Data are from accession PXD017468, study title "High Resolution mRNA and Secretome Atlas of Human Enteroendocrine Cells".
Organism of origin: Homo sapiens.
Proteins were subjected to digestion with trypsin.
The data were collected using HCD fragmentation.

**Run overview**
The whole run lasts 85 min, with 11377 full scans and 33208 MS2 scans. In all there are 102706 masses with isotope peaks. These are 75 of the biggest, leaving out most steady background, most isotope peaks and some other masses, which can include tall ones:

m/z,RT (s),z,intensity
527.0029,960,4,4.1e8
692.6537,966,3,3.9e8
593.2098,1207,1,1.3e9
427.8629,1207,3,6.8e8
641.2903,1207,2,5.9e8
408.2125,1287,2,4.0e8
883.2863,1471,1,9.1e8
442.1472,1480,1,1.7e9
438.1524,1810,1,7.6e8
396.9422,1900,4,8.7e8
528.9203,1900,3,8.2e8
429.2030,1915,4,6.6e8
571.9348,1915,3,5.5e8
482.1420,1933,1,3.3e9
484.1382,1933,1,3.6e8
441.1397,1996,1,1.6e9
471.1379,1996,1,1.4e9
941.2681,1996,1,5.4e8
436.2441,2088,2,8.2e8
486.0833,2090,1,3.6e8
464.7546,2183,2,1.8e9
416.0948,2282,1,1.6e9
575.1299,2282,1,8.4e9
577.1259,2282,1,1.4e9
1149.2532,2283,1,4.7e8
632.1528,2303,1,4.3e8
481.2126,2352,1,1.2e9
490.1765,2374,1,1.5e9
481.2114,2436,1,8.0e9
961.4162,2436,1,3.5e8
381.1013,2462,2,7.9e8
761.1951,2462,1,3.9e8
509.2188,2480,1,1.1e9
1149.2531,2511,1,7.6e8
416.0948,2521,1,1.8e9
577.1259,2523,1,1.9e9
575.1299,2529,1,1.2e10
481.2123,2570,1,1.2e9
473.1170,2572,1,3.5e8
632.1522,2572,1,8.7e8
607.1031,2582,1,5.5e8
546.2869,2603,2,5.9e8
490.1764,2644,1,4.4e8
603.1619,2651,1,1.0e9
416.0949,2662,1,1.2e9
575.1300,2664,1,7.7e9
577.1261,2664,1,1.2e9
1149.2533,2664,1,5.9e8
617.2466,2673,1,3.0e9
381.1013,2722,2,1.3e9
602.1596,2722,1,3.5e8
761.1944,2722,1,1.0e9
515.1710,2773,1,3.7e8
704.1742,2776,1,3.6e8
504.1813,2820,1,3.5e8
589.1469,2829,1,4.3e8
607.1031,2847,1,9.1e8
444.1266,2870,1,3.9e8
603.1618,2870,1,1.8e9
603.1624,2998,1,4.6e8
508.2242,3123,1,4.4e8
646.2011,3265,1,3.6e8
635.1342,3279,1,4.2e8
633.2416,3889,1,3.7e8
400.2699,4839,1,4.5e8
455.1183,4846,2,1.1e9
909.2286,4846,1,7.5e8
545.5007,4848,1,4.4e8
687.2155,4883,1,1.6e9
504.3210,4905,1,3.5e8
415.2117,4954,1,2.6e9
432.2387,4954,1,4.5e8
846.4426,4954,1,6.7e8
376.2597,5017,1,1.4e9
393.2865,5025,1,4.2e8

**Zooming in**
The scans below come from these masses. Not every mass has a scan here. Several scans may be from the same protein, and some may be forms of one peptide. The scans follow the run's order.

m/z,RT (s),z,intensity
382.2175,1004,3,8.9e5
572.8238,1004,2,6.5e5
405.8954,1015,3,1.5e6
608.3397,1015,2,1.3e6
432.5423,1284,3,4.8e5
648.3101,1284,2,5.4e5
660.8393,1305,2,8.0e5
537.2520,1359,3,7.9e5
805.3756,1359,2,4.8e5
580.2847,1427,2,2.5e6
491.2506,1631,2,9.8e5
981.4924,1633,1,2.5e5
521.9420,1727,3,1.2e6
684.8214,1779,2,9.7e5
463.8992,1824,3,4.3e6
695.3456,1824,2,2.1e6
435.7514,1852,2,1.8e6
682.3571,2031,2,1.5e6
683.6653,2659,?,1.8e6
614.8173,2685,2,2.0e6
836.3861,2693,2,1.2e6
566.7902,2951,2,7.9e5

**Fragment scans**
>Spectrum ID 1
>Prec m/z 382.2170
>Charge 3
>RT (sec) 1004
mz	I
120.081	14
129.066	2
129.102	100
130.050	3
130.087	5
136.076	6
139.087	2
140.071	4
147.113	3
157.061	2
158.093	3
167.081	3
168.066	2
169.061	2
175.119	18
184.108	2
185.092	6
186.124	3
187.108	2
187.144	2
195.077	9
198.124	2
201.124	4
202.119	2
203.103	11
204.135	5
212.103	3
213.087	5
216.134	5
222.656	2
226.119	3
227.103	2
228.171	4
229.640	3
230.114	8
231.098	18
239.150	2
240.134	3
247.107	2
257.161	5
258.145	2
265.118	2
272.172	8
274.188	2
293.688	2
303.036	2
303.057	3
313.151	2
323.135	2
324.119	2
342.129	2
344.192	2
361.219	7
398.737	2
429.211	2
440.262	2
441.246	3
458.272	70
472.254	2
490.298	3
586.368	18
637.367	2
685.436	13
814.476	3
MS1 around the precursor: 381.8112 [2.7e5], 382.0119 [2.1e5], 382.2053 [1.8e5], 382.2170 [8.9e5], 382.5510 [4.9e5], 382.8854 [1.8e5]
Best hit: TQTEVKPSVR 99%
Source protein: Endothelial lipase (LIPG, Q9Y5X9)
Assigned peaks: 175.119 = y1 | 274.188 = y2 | 361.219 = y3 | 458.272 = y4 | 229.640 = y4++ | 586.368 = y5 | 293.688 = y5++ | 685.436 = y6 | 814.476 = y7 | 230.114 = b2 | 158.093 = y1-NH3 | 257.161 = y2-NH3 | 440.262 = y4-H2O | 441.246 = y4-NH3 | 398.737 = y7-H2O++ | 212.103 = b2-H2O | 213.087 = b2-NH3 | 313.151 = b3-H2O | 202.119 = a2

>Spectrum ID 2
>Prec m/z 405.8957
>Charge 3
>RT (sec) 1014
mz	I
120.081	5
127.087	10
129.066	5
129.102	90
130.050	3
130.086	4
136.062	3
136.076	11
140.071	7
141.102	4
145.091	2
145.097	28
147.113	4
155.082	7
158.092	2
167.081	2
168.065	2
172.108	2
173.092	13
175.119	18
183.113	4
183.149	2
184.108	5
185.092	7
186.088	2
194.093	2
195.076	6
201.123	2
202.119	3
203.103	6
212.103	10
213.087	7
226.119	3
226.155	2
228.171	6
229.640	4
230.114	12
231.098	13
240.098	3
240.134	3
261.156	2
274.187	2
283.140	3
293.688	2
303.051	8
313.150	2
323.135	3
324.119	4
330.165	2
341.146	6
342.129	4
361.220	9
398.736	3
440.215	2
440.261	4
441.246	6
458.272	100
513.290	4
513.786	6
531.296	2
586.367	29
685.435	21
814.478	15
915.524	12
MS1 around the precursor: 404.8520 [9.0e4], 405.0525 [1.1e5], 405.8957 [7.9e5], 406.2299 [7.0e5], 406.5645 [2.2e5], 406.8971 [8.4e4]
Compared with scan 1, the neutral mass is about 71.04 Da heavier. The peaks in common include that scan's y2, y3, y4, y4++, y5, y5++, y6 and y7.
Best hit: ATQTEVKPSVR 99%
Source protein: Endothelial lipase (LIPG, Q9Y5X9)
Assigned peaks: 175.119 = y1 | 274.187 = y2 | 361.220 = y3 | 458.272 = y4 | 229.640 = y4++ | 586.367 = y5 | 293.688 = y5++ | 685.435 = y6 | 814.478 = y7 | 915.524 = y8 | 173.092 = b2 | 158.092 = y1-NH3 | 172.108 = y3-H2O++ | 440.261 = y4-H2O | 441.246 = y4-NH3 | 398.736 = y7-H2O++ | 513.290 = y9-H2O++ | 513.786 = y9-NH3++ | 155.082 = b2-H2O | 283.140 = b3-H2O | 145.097 = a2 | 167.081 = internal PS-H2O | 185.092 = internal PS | 202.119 = internal TQ-CO | 203.103 = internal TE-CO | 212.103 = internal TQ-H2O | 213.087 = internal TE-H2O | 226.155 = internal KP | 228.171 = internal VK | 230.114 = internal TQ | 231.098 = internal TE | 330.165 = internal TEV

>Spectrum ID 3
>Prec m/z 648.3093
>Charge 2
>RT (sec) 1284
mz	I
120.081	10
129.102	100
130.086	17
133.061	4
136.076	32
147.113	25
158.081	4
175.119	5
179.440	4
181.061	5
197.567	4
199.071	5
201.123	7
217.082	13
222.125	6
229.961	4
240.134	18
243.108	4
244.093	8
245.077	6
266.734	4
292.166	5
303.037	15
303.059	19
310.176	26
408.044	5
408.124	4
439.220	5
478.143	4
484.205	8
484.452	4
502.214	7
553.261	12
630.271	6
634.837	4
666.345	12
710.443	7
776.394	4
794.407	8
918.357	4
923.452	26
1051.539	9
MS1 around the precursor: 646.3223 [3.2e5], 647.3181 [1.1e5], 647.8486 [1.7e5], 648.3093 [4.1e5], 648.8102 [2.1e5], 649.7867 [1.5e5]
Best hit: DEKEQLNEYK 99%
Source protein: Plectin (PLEC, Q15149)
Assigned peaks: 147.113 = y1 | 310.176 = y2 | 439.220 = y3 | 553.261 = y4 | 666.345 = y5 | 794.407 = y6 | 923.452 = y7 | 1051.539 = y8 | 245.077 = b2 | 502.214 = b4 | 630.271 = b5 | 129.102 = y1-H2O | 130.086 = y1-NH3 | 292.166 = y2-H2O | 776.394 = y6-H2O | 484.205 = b4-H2O | 217.082 = a2 | 244.093 = internal NE | 136.076 = Y immonium

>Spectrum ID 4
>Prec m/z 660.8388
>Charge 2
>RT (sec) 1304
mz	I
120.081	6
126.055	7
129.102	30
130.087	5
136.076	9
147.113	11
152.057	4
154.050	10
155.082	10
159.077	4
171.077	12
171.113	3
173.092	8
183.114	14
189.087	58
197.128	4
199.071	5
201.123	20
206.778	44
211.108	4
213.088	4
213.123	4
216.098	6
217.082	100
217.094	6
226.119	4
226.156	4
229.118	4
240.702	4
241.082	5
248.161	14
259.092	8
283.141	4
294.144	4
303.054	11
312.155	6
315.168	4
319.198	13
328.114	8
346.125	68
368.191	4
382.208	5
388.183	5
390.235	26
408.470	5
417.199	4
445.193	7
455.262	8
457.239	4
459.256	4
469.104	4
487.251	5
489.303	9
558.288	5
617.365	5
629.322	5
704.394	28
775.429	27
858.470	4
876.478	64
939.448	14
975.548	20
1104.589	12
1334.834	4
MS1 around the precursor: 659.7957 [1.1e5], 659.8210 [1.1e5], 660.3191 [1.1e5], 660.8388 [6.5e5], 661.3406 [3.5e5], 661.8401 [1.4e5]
Best hit: SEEVTASQVAATK 99%
Source protein: Plectin (PLEC, Q15149)
Assigned peaks: 147.113 = y1 | 248.161 = y2 | 319.198 = y3 | 390.235 = y4 | 489.303 = y5 | 617.365 = y6 | 704.394 = y7 | 775.429 = y8 | 876.478 = y9 | 975.548 = y10 | 1104.589 = y11 | 217.082 = b2 | 346.125 = b3 | 445.193 = b4 | 129.102 = y1-H2O | 130.087 = y1-NH3 | 858.470 = y9-H2O | 199.071 = b2-H2O | 328.114 = b3-H2O | 189.087 = a2 | 417.199 = a4 | 155.082 = internal TA-H2O | 159.077 = internal AS | 171.113 = internal VA | 173.092 = internal TA | 183.114 = internal VT-H2O | 201.123 = internal VT | 211.108 = internal EV-H2O | 216.098 = internal SQ | 229.118 = internal EV | 241.082 = internal EE-H2O | 259.092 = internal EE | 315.168 = internal SQV | 388.183 = internal TASQ

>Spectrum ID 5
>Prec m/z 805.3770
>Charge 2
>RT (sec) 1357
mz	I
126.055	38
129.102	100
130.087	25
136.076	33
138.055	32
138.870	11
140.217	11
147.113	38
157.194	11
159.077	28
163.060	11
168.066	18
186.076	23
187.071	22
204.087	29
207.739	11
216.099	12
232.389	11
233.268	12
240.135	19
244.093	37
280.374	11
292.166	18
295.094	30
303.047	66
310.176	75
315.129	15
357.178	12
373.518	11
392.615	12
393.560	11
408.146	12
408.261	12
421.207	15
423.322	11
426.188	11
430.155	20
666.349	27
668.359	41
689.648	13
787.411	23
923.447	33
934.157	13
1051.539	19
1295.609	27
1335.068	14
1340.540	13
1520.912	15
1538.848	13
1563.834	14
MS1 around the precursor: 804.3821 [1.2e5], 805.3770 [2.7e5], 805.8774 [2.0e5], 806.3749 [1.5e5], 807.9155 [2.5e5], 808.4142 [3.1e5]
Relative to scan 3, this peptide measures about 314.14 Da heavier. Shared peaks include that scan's y1, y2, y5, y7 and y8.
Best hit: DAQDEKEQLNEYK 99%
Source protein: Plectin (PLEC, Q15149)
Assigned peaks: 147.113 = y1 | 310.176 = y2 | 666.349 = y5 | 923.447 = y7 | 1051.539 = y8 | 1295.609 = y10 | 187.071 = b2 | 315.129 = b3 | 430.155 = b4 | 129.102 = y1-H2O | 130.087 = y1-NH3 | 292.166 = y2-H2O | 421.207 = y3-H2O | 159.077 = a2 | 357.178 = internal LNE | 136.076 = Y immonium

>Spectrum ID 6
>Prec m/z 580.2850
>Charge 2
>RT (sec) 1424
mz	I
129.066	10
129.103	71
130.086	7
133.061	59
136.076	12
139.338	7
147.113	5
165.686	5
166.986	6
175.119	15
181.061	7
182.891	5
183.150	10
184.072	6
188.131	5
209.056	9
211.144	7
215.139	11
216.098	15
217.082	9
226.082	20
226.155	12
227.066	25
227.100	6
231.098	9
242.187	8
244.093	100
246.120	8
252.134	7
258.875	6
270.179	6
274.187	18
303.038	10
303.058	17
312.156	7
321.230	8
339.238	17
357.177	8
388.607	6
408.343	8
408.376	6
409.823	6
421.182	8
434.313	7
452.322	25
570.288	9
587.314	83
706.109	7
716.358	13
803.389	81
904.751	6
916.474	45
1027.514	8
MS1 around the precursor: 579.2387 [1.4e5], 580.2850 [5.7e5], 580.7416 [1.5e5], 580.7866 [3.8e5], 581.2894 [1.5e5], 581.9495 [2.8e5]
Best hit: DQLSEPSEVR 99%
Source protein: Plectin (PLEC, Q15149)
Assigned peaks: 175.119 = y1 | 274.187 = y2 | 587.314 = y5 | 716.358 = y6 | 803.389 = y7 | 916.474 = y8 | 244.093 = b2 | 357.177 = b3 | 570.288 = y5-NH3 | 1027.514 = y9-NH3 | 226.082 = b2-H2O | 227.066 = b2-NH3 | 216.098 = a2 | 217.082 = internal SE

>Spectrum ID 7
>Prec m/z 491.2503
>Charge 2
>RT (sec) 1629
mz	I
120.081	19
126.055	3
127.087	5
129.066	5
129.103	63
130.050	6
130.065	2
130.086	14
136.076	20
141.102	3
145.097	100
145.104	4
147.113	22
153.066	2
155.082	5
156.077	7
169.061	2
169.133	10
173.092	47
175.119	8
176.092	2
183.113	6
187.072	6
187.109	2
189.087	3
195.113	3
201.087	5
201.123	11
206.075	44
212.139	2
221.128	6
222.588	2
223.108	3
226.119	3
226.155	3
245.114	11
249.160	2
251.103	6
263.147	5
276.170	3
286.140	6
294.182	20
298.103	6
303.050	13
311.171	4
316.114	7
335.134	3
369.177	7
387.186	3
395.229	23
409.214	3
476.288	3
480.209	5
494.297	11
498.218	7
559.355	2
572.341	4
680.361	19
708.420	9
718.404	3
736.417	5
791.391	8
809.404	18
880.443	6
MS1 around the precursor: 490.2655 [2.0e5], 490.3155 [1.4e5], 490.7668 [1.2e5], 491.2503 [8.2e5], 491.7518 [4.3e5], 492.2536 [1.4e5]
Best hit: TAEGEVTFK 99%
Source protein: Endoplasmin (HSP90B1, P14625) (or a close relative)
Assigned peaks: 147.113 = y1 | 294.182 = y2 | 395.229 = y3 | 494.297 = y4 | 680.361 = y6 | 809.404 = y7 | 880.443 = y8 | 173.092 = b2 | 129.103 = y1-H2O | 130.086 = y1-NH3 | 276.170 = y2-H2O | 476.288 = y4-H2O | 791.391 = y7-H2O | 155.082 = b2-H2O | 145.097 = a2 | 169.061 = internal EG-H2O | 183.113 = internal VT-H2O | 187.072 = internal EG | 201.087 = internal AE | 201.123 = internal VT | 286.140 = internal GEV | 298.103 = internal EGE-H2O | 316.114 = internal EGE | 387.186 = internal GEVT | 120.081 = F immonium

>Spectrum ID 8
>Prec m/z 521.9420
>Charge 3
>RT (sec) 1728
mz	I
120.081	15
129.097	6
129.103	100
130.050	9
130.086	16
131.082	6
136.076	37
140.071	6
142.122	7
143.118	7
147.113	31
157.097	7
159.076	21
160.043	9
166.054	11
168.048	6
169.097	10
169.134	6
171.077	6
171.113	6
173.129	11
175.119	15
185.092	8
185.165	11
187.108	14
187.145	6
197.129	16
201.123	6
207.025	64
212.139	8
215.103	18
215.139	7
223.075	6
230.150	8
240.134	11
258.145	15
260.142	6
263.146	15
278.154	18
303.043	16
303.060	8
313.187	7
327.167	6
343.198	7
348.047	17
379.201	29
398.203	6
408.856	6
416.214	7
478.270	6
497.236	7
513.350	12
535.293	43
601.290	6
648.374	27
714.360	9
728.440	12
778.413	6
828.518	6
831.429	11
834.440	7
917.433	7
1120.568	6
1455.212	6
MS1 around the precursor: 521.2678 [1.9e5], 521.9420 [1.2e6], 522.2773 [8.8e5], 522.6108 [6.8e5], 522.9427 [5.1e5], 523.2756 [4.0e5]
Best hit: VDTKAAGSGELGVTMK 99%
Source protein: Filamin-B (FLNB, O75369)
Assigned peaks: 147.113 = y1 | 278.154 = y2 | 379.201 = y3 | 478.270 = y4 | 535.293 = y5 | 648.374 = y6 | 834.440 = y8 | 1120.568 = y12 | 215.103 = b2 | 258.145 = b5++ | 129.103 = y1-H2O | 130.086 = y1-NH3 | 260.142 = y2-H2O | 187.108 = a2 | 416.214 = internal DTKA

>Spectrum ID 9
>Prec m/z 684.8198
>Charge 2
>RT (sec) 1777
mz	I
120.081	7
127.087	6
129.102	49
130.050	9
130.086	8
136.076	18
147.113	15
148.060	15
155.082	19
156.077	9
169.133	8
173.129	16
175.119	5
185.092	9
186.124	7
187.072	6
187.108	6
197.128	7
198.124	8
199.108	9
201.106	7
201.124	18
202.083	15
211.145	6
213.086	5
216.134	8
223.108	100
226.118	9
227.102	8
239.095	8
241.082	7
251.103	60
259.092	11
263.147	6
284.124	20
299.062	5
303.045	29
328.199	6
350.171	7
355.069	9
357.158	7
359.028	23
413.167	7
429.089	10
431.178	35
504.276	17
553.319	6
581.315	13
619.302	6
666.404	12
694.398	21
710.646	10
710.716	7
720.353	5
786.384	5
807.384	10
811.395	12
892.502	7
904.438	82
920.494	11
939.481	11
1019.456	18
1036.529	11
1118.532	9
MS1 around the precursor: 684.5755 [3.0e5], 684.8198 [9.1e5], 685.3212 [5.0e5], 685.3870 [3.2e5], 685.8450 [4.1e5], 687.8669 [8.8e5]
Best hit: SYVDPSTDERLS 99%
Source protein: Plectin (PLEC, Q15149)
Assigned peaks: 504.276 = y4 | 619.302 = y5 | 720.353 = y6 | 807.384 = y7 | 904.438 = y8 | 1019.456 = y9 | 1118.532 = y10 | 251.103 = b2 | 350.171 = b3 | 201.124 = y2-H2O | 223.108 = a2 | 136.076 = Y immonium

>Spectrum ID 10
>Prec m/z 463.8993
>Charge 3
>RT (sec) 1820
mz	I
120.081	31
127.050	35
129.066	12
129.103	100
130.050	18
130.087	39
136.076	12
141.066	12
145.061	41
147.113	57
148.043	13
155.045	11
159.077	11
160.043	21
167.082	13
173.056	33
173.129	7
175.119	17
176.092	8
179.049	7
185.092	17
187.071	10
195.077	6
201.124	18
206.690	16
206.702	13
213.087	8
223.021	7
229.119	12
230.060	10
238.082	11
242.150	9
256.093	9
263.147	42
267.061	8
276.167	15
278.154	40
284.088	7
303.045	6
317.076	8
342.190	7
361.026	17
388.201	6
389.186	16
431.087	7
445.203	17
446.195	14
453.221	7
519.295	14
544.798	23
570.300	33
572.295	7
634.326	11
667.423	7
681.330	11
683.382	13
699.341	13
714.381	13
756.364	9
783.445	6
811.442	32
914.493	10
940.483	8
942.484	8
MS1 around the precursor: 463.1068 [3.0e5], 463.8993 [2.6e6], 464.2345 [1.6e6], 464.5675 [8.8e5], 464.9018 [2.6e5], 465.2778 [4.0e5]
Best hit: DGEGQRIDIQMK 99%
Source protein: Filamin-B (FLNB, O75369)
Assigned peaks: 147.113 = y1 | 278.154 = y2 | 519.295 = y4 | 634.326 = y5 | 544.798 = y9++ | 173.056 = b2 | 756.364 = b7 | 129.103 = y1-H2O | 130.087 = y1-NH3 | 388.201 = y3-H2O | 389.186 = y3-NH3 | 155.045 = b2-H2O | 284.088 = b3-H2O | 145.061 = a2 | 342.190 = internal GQR

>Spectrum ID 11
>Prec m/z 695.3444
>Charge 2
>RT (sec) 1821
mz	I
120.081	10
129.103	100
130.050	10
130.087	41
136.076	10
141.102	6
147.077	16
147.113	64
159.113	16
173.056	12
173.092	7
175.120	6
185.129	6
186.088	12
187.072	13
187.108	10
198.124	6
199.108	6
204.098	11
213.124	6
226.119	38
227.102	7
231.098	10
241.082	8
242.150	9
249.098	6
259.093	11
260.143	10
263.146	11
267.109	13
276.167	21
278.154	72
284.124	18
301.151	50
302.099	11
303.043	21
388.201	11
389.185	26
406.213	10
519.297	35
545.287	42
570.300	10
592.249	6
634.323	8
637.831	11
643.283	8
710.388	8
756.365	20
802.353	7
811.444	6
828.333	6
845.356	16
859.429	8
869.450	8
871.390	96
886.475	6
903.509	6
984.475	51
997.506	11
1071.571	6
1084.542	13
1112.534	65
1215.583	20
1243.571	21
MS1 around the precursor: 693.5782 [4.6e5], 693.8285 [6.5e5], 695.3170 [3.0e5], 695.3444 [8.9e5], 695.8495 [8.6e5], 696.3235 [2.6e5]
The same neutral mass as scan 10, at another charge and at about the same time. The peaks in common include that scan's b2, b7, y1, y2, y4 and y5.
Best hit: DGEGQRIDIQMK 99%
Source protein: Filamin-B (FLNB, O75369)
Assigned peaks: 147.113 = y1 | 278.154 = y2 | 406.213 = y3 | 519.297 = y4 | 634.323 = y5 | 903.509 = y7 | 637.831 = y11++ | 173.056 = b2 | 302.099 = b3 | 643.283 = b6 | 756.365 = b7 | 871.390 = b8 | 984.475 = b9 | 1112.534 = b10 | 1243.571 = b11 | 129.103 = y1-H2O | 130.087 = y1-NH3 | 260.143 = y2-H2O | 388.201 = y3-H2O | 389.185 = y3-NH3 | 886.475 = y7-NH3 | 1071.571 = y9-NH3 | 1084.542 = a10 | 1215.583 = a11 | 186.088 = internal GQ | 187.072 = internal GE | 242.150 = internal IQ

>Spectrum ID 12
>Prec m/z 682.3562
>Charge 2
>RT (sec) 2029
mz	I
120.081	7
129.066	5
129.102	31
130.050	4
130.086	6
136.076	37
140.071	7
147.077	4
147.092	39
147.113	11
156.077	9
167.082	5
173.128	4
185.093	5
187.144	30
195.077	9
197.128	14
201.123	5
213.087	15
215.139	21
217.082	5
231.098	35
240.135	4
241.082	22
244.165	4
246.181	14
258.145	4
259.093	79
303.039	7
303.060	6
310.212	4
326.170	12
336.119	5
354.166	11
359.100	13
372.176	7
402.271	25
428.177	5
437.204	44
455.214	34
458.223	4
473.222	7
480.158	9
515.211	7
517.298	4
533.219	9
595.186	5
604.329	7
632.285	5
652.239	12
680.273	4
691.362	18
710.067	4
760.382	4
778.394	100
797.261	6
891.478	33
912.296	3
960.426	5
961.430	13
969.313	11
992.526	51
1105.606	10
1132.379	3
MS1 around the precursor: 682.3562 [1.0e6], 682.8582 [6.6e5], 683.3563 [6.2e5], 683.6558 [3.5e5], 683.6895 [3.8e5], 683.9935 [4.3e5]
Best hit: EEITISSSDGVVK 99%
Source protein: Plectin (PLEC, Q15149)
Assigned peaks: 147.113 = y1 | 246.181 = y2 | 402.271 = y4 | 517.298 = y5 | 604.329 = y6 | 691.362 = y7 | 778.394 = y8 | 891.478 = y9 | 992.526 = y10 | 1105.606 = y11 | 259.093 = b2 | 372.176 = b3 | 473.222 = b4 | 129.102 = y1-H2O | 130.086 = y1-NH3 | 241.082 = b2-H2O | 354.166 = b3-H2O | 455.214 = b4-H2O | 231.098 = a2 | 173.128 = internal IS-CO | 187.144 = internal IT-CO | 197.128 = internal IT-H2O | 201.123 = internal IS | 215.139 = internal IT

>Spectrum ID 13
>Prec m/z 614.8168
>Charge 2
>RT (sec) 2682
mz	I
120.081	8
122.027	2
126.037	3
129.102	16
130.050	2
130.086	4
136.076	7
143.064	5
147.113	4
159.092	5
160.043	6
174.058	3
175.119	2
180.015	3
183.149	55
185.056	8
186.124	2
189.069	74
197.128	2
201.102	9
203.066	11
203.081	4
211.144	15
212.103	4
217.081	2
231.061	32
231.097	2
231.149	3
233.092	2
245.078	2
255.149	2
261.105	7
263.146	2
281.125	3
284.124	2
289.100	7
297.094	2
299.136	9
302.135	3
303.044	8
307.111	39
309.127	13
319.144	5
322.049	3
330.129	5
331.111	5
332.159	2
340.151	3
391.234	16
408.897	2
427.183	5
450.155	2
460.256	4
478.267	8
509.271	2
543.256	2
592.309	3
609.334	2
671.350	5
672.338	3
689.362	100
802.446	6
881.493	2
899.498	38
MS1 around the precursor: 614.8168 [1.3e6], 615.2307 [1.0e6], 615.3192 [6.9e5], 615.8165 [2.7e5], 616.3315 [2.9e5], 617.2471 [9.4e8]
Best hit: DDVPIPNSPFK 99%
Source protein: Filamin-B (FLNB, O75369)
Assigned peaks: 147.113 = y1 | 391.234 = y3 | 478.267 = y4 | 592.309 = y5 | 689.362 = y6 | 802.446 = y7 | 899.498 = y8 | 231.061 = b2 | 330.129 = b3 | 427.183 = b4 | 129.102 = y1-H2O | 130.086 = y1-NH3 | 460.256 = y4-H2O | 671.350 = y6-H2O | 672.338 = y6-NH3 | 881.493 = y8-H2O | 203.066 = a2 | 302.135 = a3 | 183.149 = internal PI-CO | 197.128 = internal VP | 211.144 = internal PI | 212.103 = internal PN | 281.125 = internal PNS-H2O | 299.136 = internal PNS | 332.159 = internal SPF | 509.271 = internal PIPNS | 543.256 = internal PNSPF | 120.081 = F immonium

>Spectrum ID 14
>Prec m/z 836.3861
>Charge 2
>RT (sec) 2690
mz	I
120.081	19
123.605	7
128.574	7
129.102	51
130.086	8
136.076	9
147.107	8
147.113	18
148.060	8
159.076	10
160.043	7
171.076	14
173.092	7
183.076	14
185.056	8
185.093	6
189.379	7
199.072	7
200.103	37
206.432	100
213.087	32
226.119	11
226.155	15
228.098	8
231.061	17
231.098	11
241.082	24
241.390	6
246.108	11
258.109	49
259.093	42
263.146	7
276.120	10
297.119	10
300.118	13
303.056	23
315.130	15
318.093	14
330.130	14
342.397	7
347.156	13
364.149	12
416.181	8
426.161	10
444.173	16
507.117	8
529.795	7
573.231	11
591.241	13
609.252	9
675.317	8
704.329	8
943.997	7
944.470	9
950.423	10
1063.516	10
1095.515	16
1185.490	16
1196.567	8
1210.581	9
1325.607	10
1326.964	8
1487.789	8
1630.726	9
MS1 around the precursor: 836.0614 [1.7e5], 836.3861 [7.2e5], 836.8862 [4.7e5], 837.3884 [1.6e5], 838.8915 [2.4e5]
Best hit: SGTSEFLNKMTEAQE 99%
Source protein: Endoplasmin (HSP90B1, P14625)
Assigned peaks: 148.060 = y1 | 276.120 = y2 | 347.156 = y3 | 950.423 = y8 | 1063.516 = y9 | 1210.581 = y10 | 246.108 = b3 | 609.252 = b6 | 1095.515 = b10 | 1196.567 = b11 | 1325.607 = b12 | 258.109 = y2-H2O | 259.093 = y2-NH3 | 330.130 = y3-NH3 | 228.098 = b3-H2O | 315.130 = b4-H2O | 444.173 = b5-H2O | 591.241 = b6-H2O | 704.329 = b7-H2O | 364.149 = internal SEF | 120.081 = F immonium

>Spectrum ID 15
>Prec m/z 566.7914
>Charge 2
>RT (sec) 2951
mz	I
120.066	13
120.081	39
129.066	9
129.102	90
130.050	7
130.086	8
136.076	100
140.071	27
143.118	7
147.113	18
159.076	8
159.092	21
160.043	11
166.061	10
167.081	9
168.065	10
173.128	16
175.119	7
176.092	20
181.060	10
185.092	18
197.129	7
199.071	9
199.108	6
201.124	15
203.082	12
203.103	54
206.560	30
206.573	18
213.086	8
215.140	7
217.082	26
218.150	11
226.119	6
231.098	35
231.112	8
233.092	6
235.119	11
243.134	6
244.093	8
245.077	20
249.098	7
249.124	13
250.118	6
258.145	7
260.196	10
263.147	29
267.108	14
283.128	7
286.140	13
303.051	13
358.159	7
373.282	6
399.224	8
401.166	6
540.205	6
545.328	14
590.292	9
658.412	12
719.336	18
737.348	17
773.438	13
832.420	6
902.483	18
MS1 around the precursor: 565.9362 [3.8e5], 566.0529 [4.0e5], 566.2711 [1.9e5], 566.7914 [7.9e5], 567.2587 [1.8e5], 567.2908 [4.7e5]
Best hit: TEEDLGDLLK 99%
Source protein: Endothelial lipase (LIPG, Q9Y5X9)
Assigned peaks: 147.113 = y1 | 260.196 = y2 | 373.282 = y3 | 545.328 = y5 | 658.412 = y6 | 773.438 = y7 | 902.483 = y8 | 231.098 = b2 | 129.102 = y1-H2O | 130.086 = y1-NH3 | 213.086 = b2-H2O | 203.103 = a2

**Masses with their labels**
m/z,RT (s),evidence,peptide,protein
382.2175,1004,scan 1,TQTEVKPSVR,LIPG
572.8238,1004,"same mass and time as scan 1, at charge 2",TQTEVKPSVR,LIPG
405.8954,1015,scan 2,ATQTEVKPSVR,LIPG
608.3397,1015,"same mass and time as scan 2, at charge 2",ATQTEVKPSVR,LIPG
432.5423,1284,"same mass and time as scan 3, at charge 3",DEKEQLNEYK,PLEC
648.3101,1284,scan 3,DEKEQLNEYK,PLEC
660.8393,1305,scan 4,SEEVTASQVAATK,PLEC
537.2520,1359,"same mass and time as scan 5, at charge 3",DAQDEKEQLNEYK,PLEC
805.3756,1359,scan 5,DAQDEKEQLNEYK,PLEC
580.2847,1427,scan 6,DQLSEPSEVR,PLEC
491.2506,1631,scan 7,TAEGEVTFK,HSP90B1 (or a close relative)
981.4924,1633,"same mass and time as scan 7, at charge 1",TAEGEVTFK,HSP90B1 (or a close relative)
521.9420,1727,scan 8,VDTKAAGSGELGVTMK,FLNB
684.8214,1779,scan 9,SYVDPSTDERLS,PLEC
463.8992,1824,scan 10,DGEGQRIDIQMK,FLNB
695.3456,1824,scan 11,DGEGQRIDIQMK,FLNB
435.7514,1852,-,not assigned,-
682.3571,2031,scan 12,EEITISSSDGVVK,PLEC
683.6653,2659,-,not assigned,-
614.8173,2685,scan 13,DDVPIPNSPFK,FLNB
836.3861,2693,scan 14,SGTSEFLNKMTEAQE,HSP90B1
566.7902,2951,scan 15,TEEDLGDLLK,LIPG

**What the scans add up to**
- Scans 1, 2 and 15: 3 peptides of Endothelial lipase (LIPG, Q9Y5X9). These scans cover residues 40-50 and 402-411 of its 500 residues.
- Scans 3, 4, 5, 6, 9 and 12: 6 peptides of Plectin (PLEC, Q15149). These scans cover residues 903-915, 2749-2761, 3972-3993 and 4316-4328 of its 4684 residues.
- Scans 7 and 14: 2 peptides of Endoplasmin (HSP90B1, P14625). These scans cover residues 169-183 and 376-384 of its 803 residues. 1 of the peptides could also come from a close relative.
- Scans 8, 10, 11 and 13: 3 peptides of Filamin-B (FLNB, O75369). These scans cover residues 477-492, 686-697 and 1309-1319 of its 2602 residues.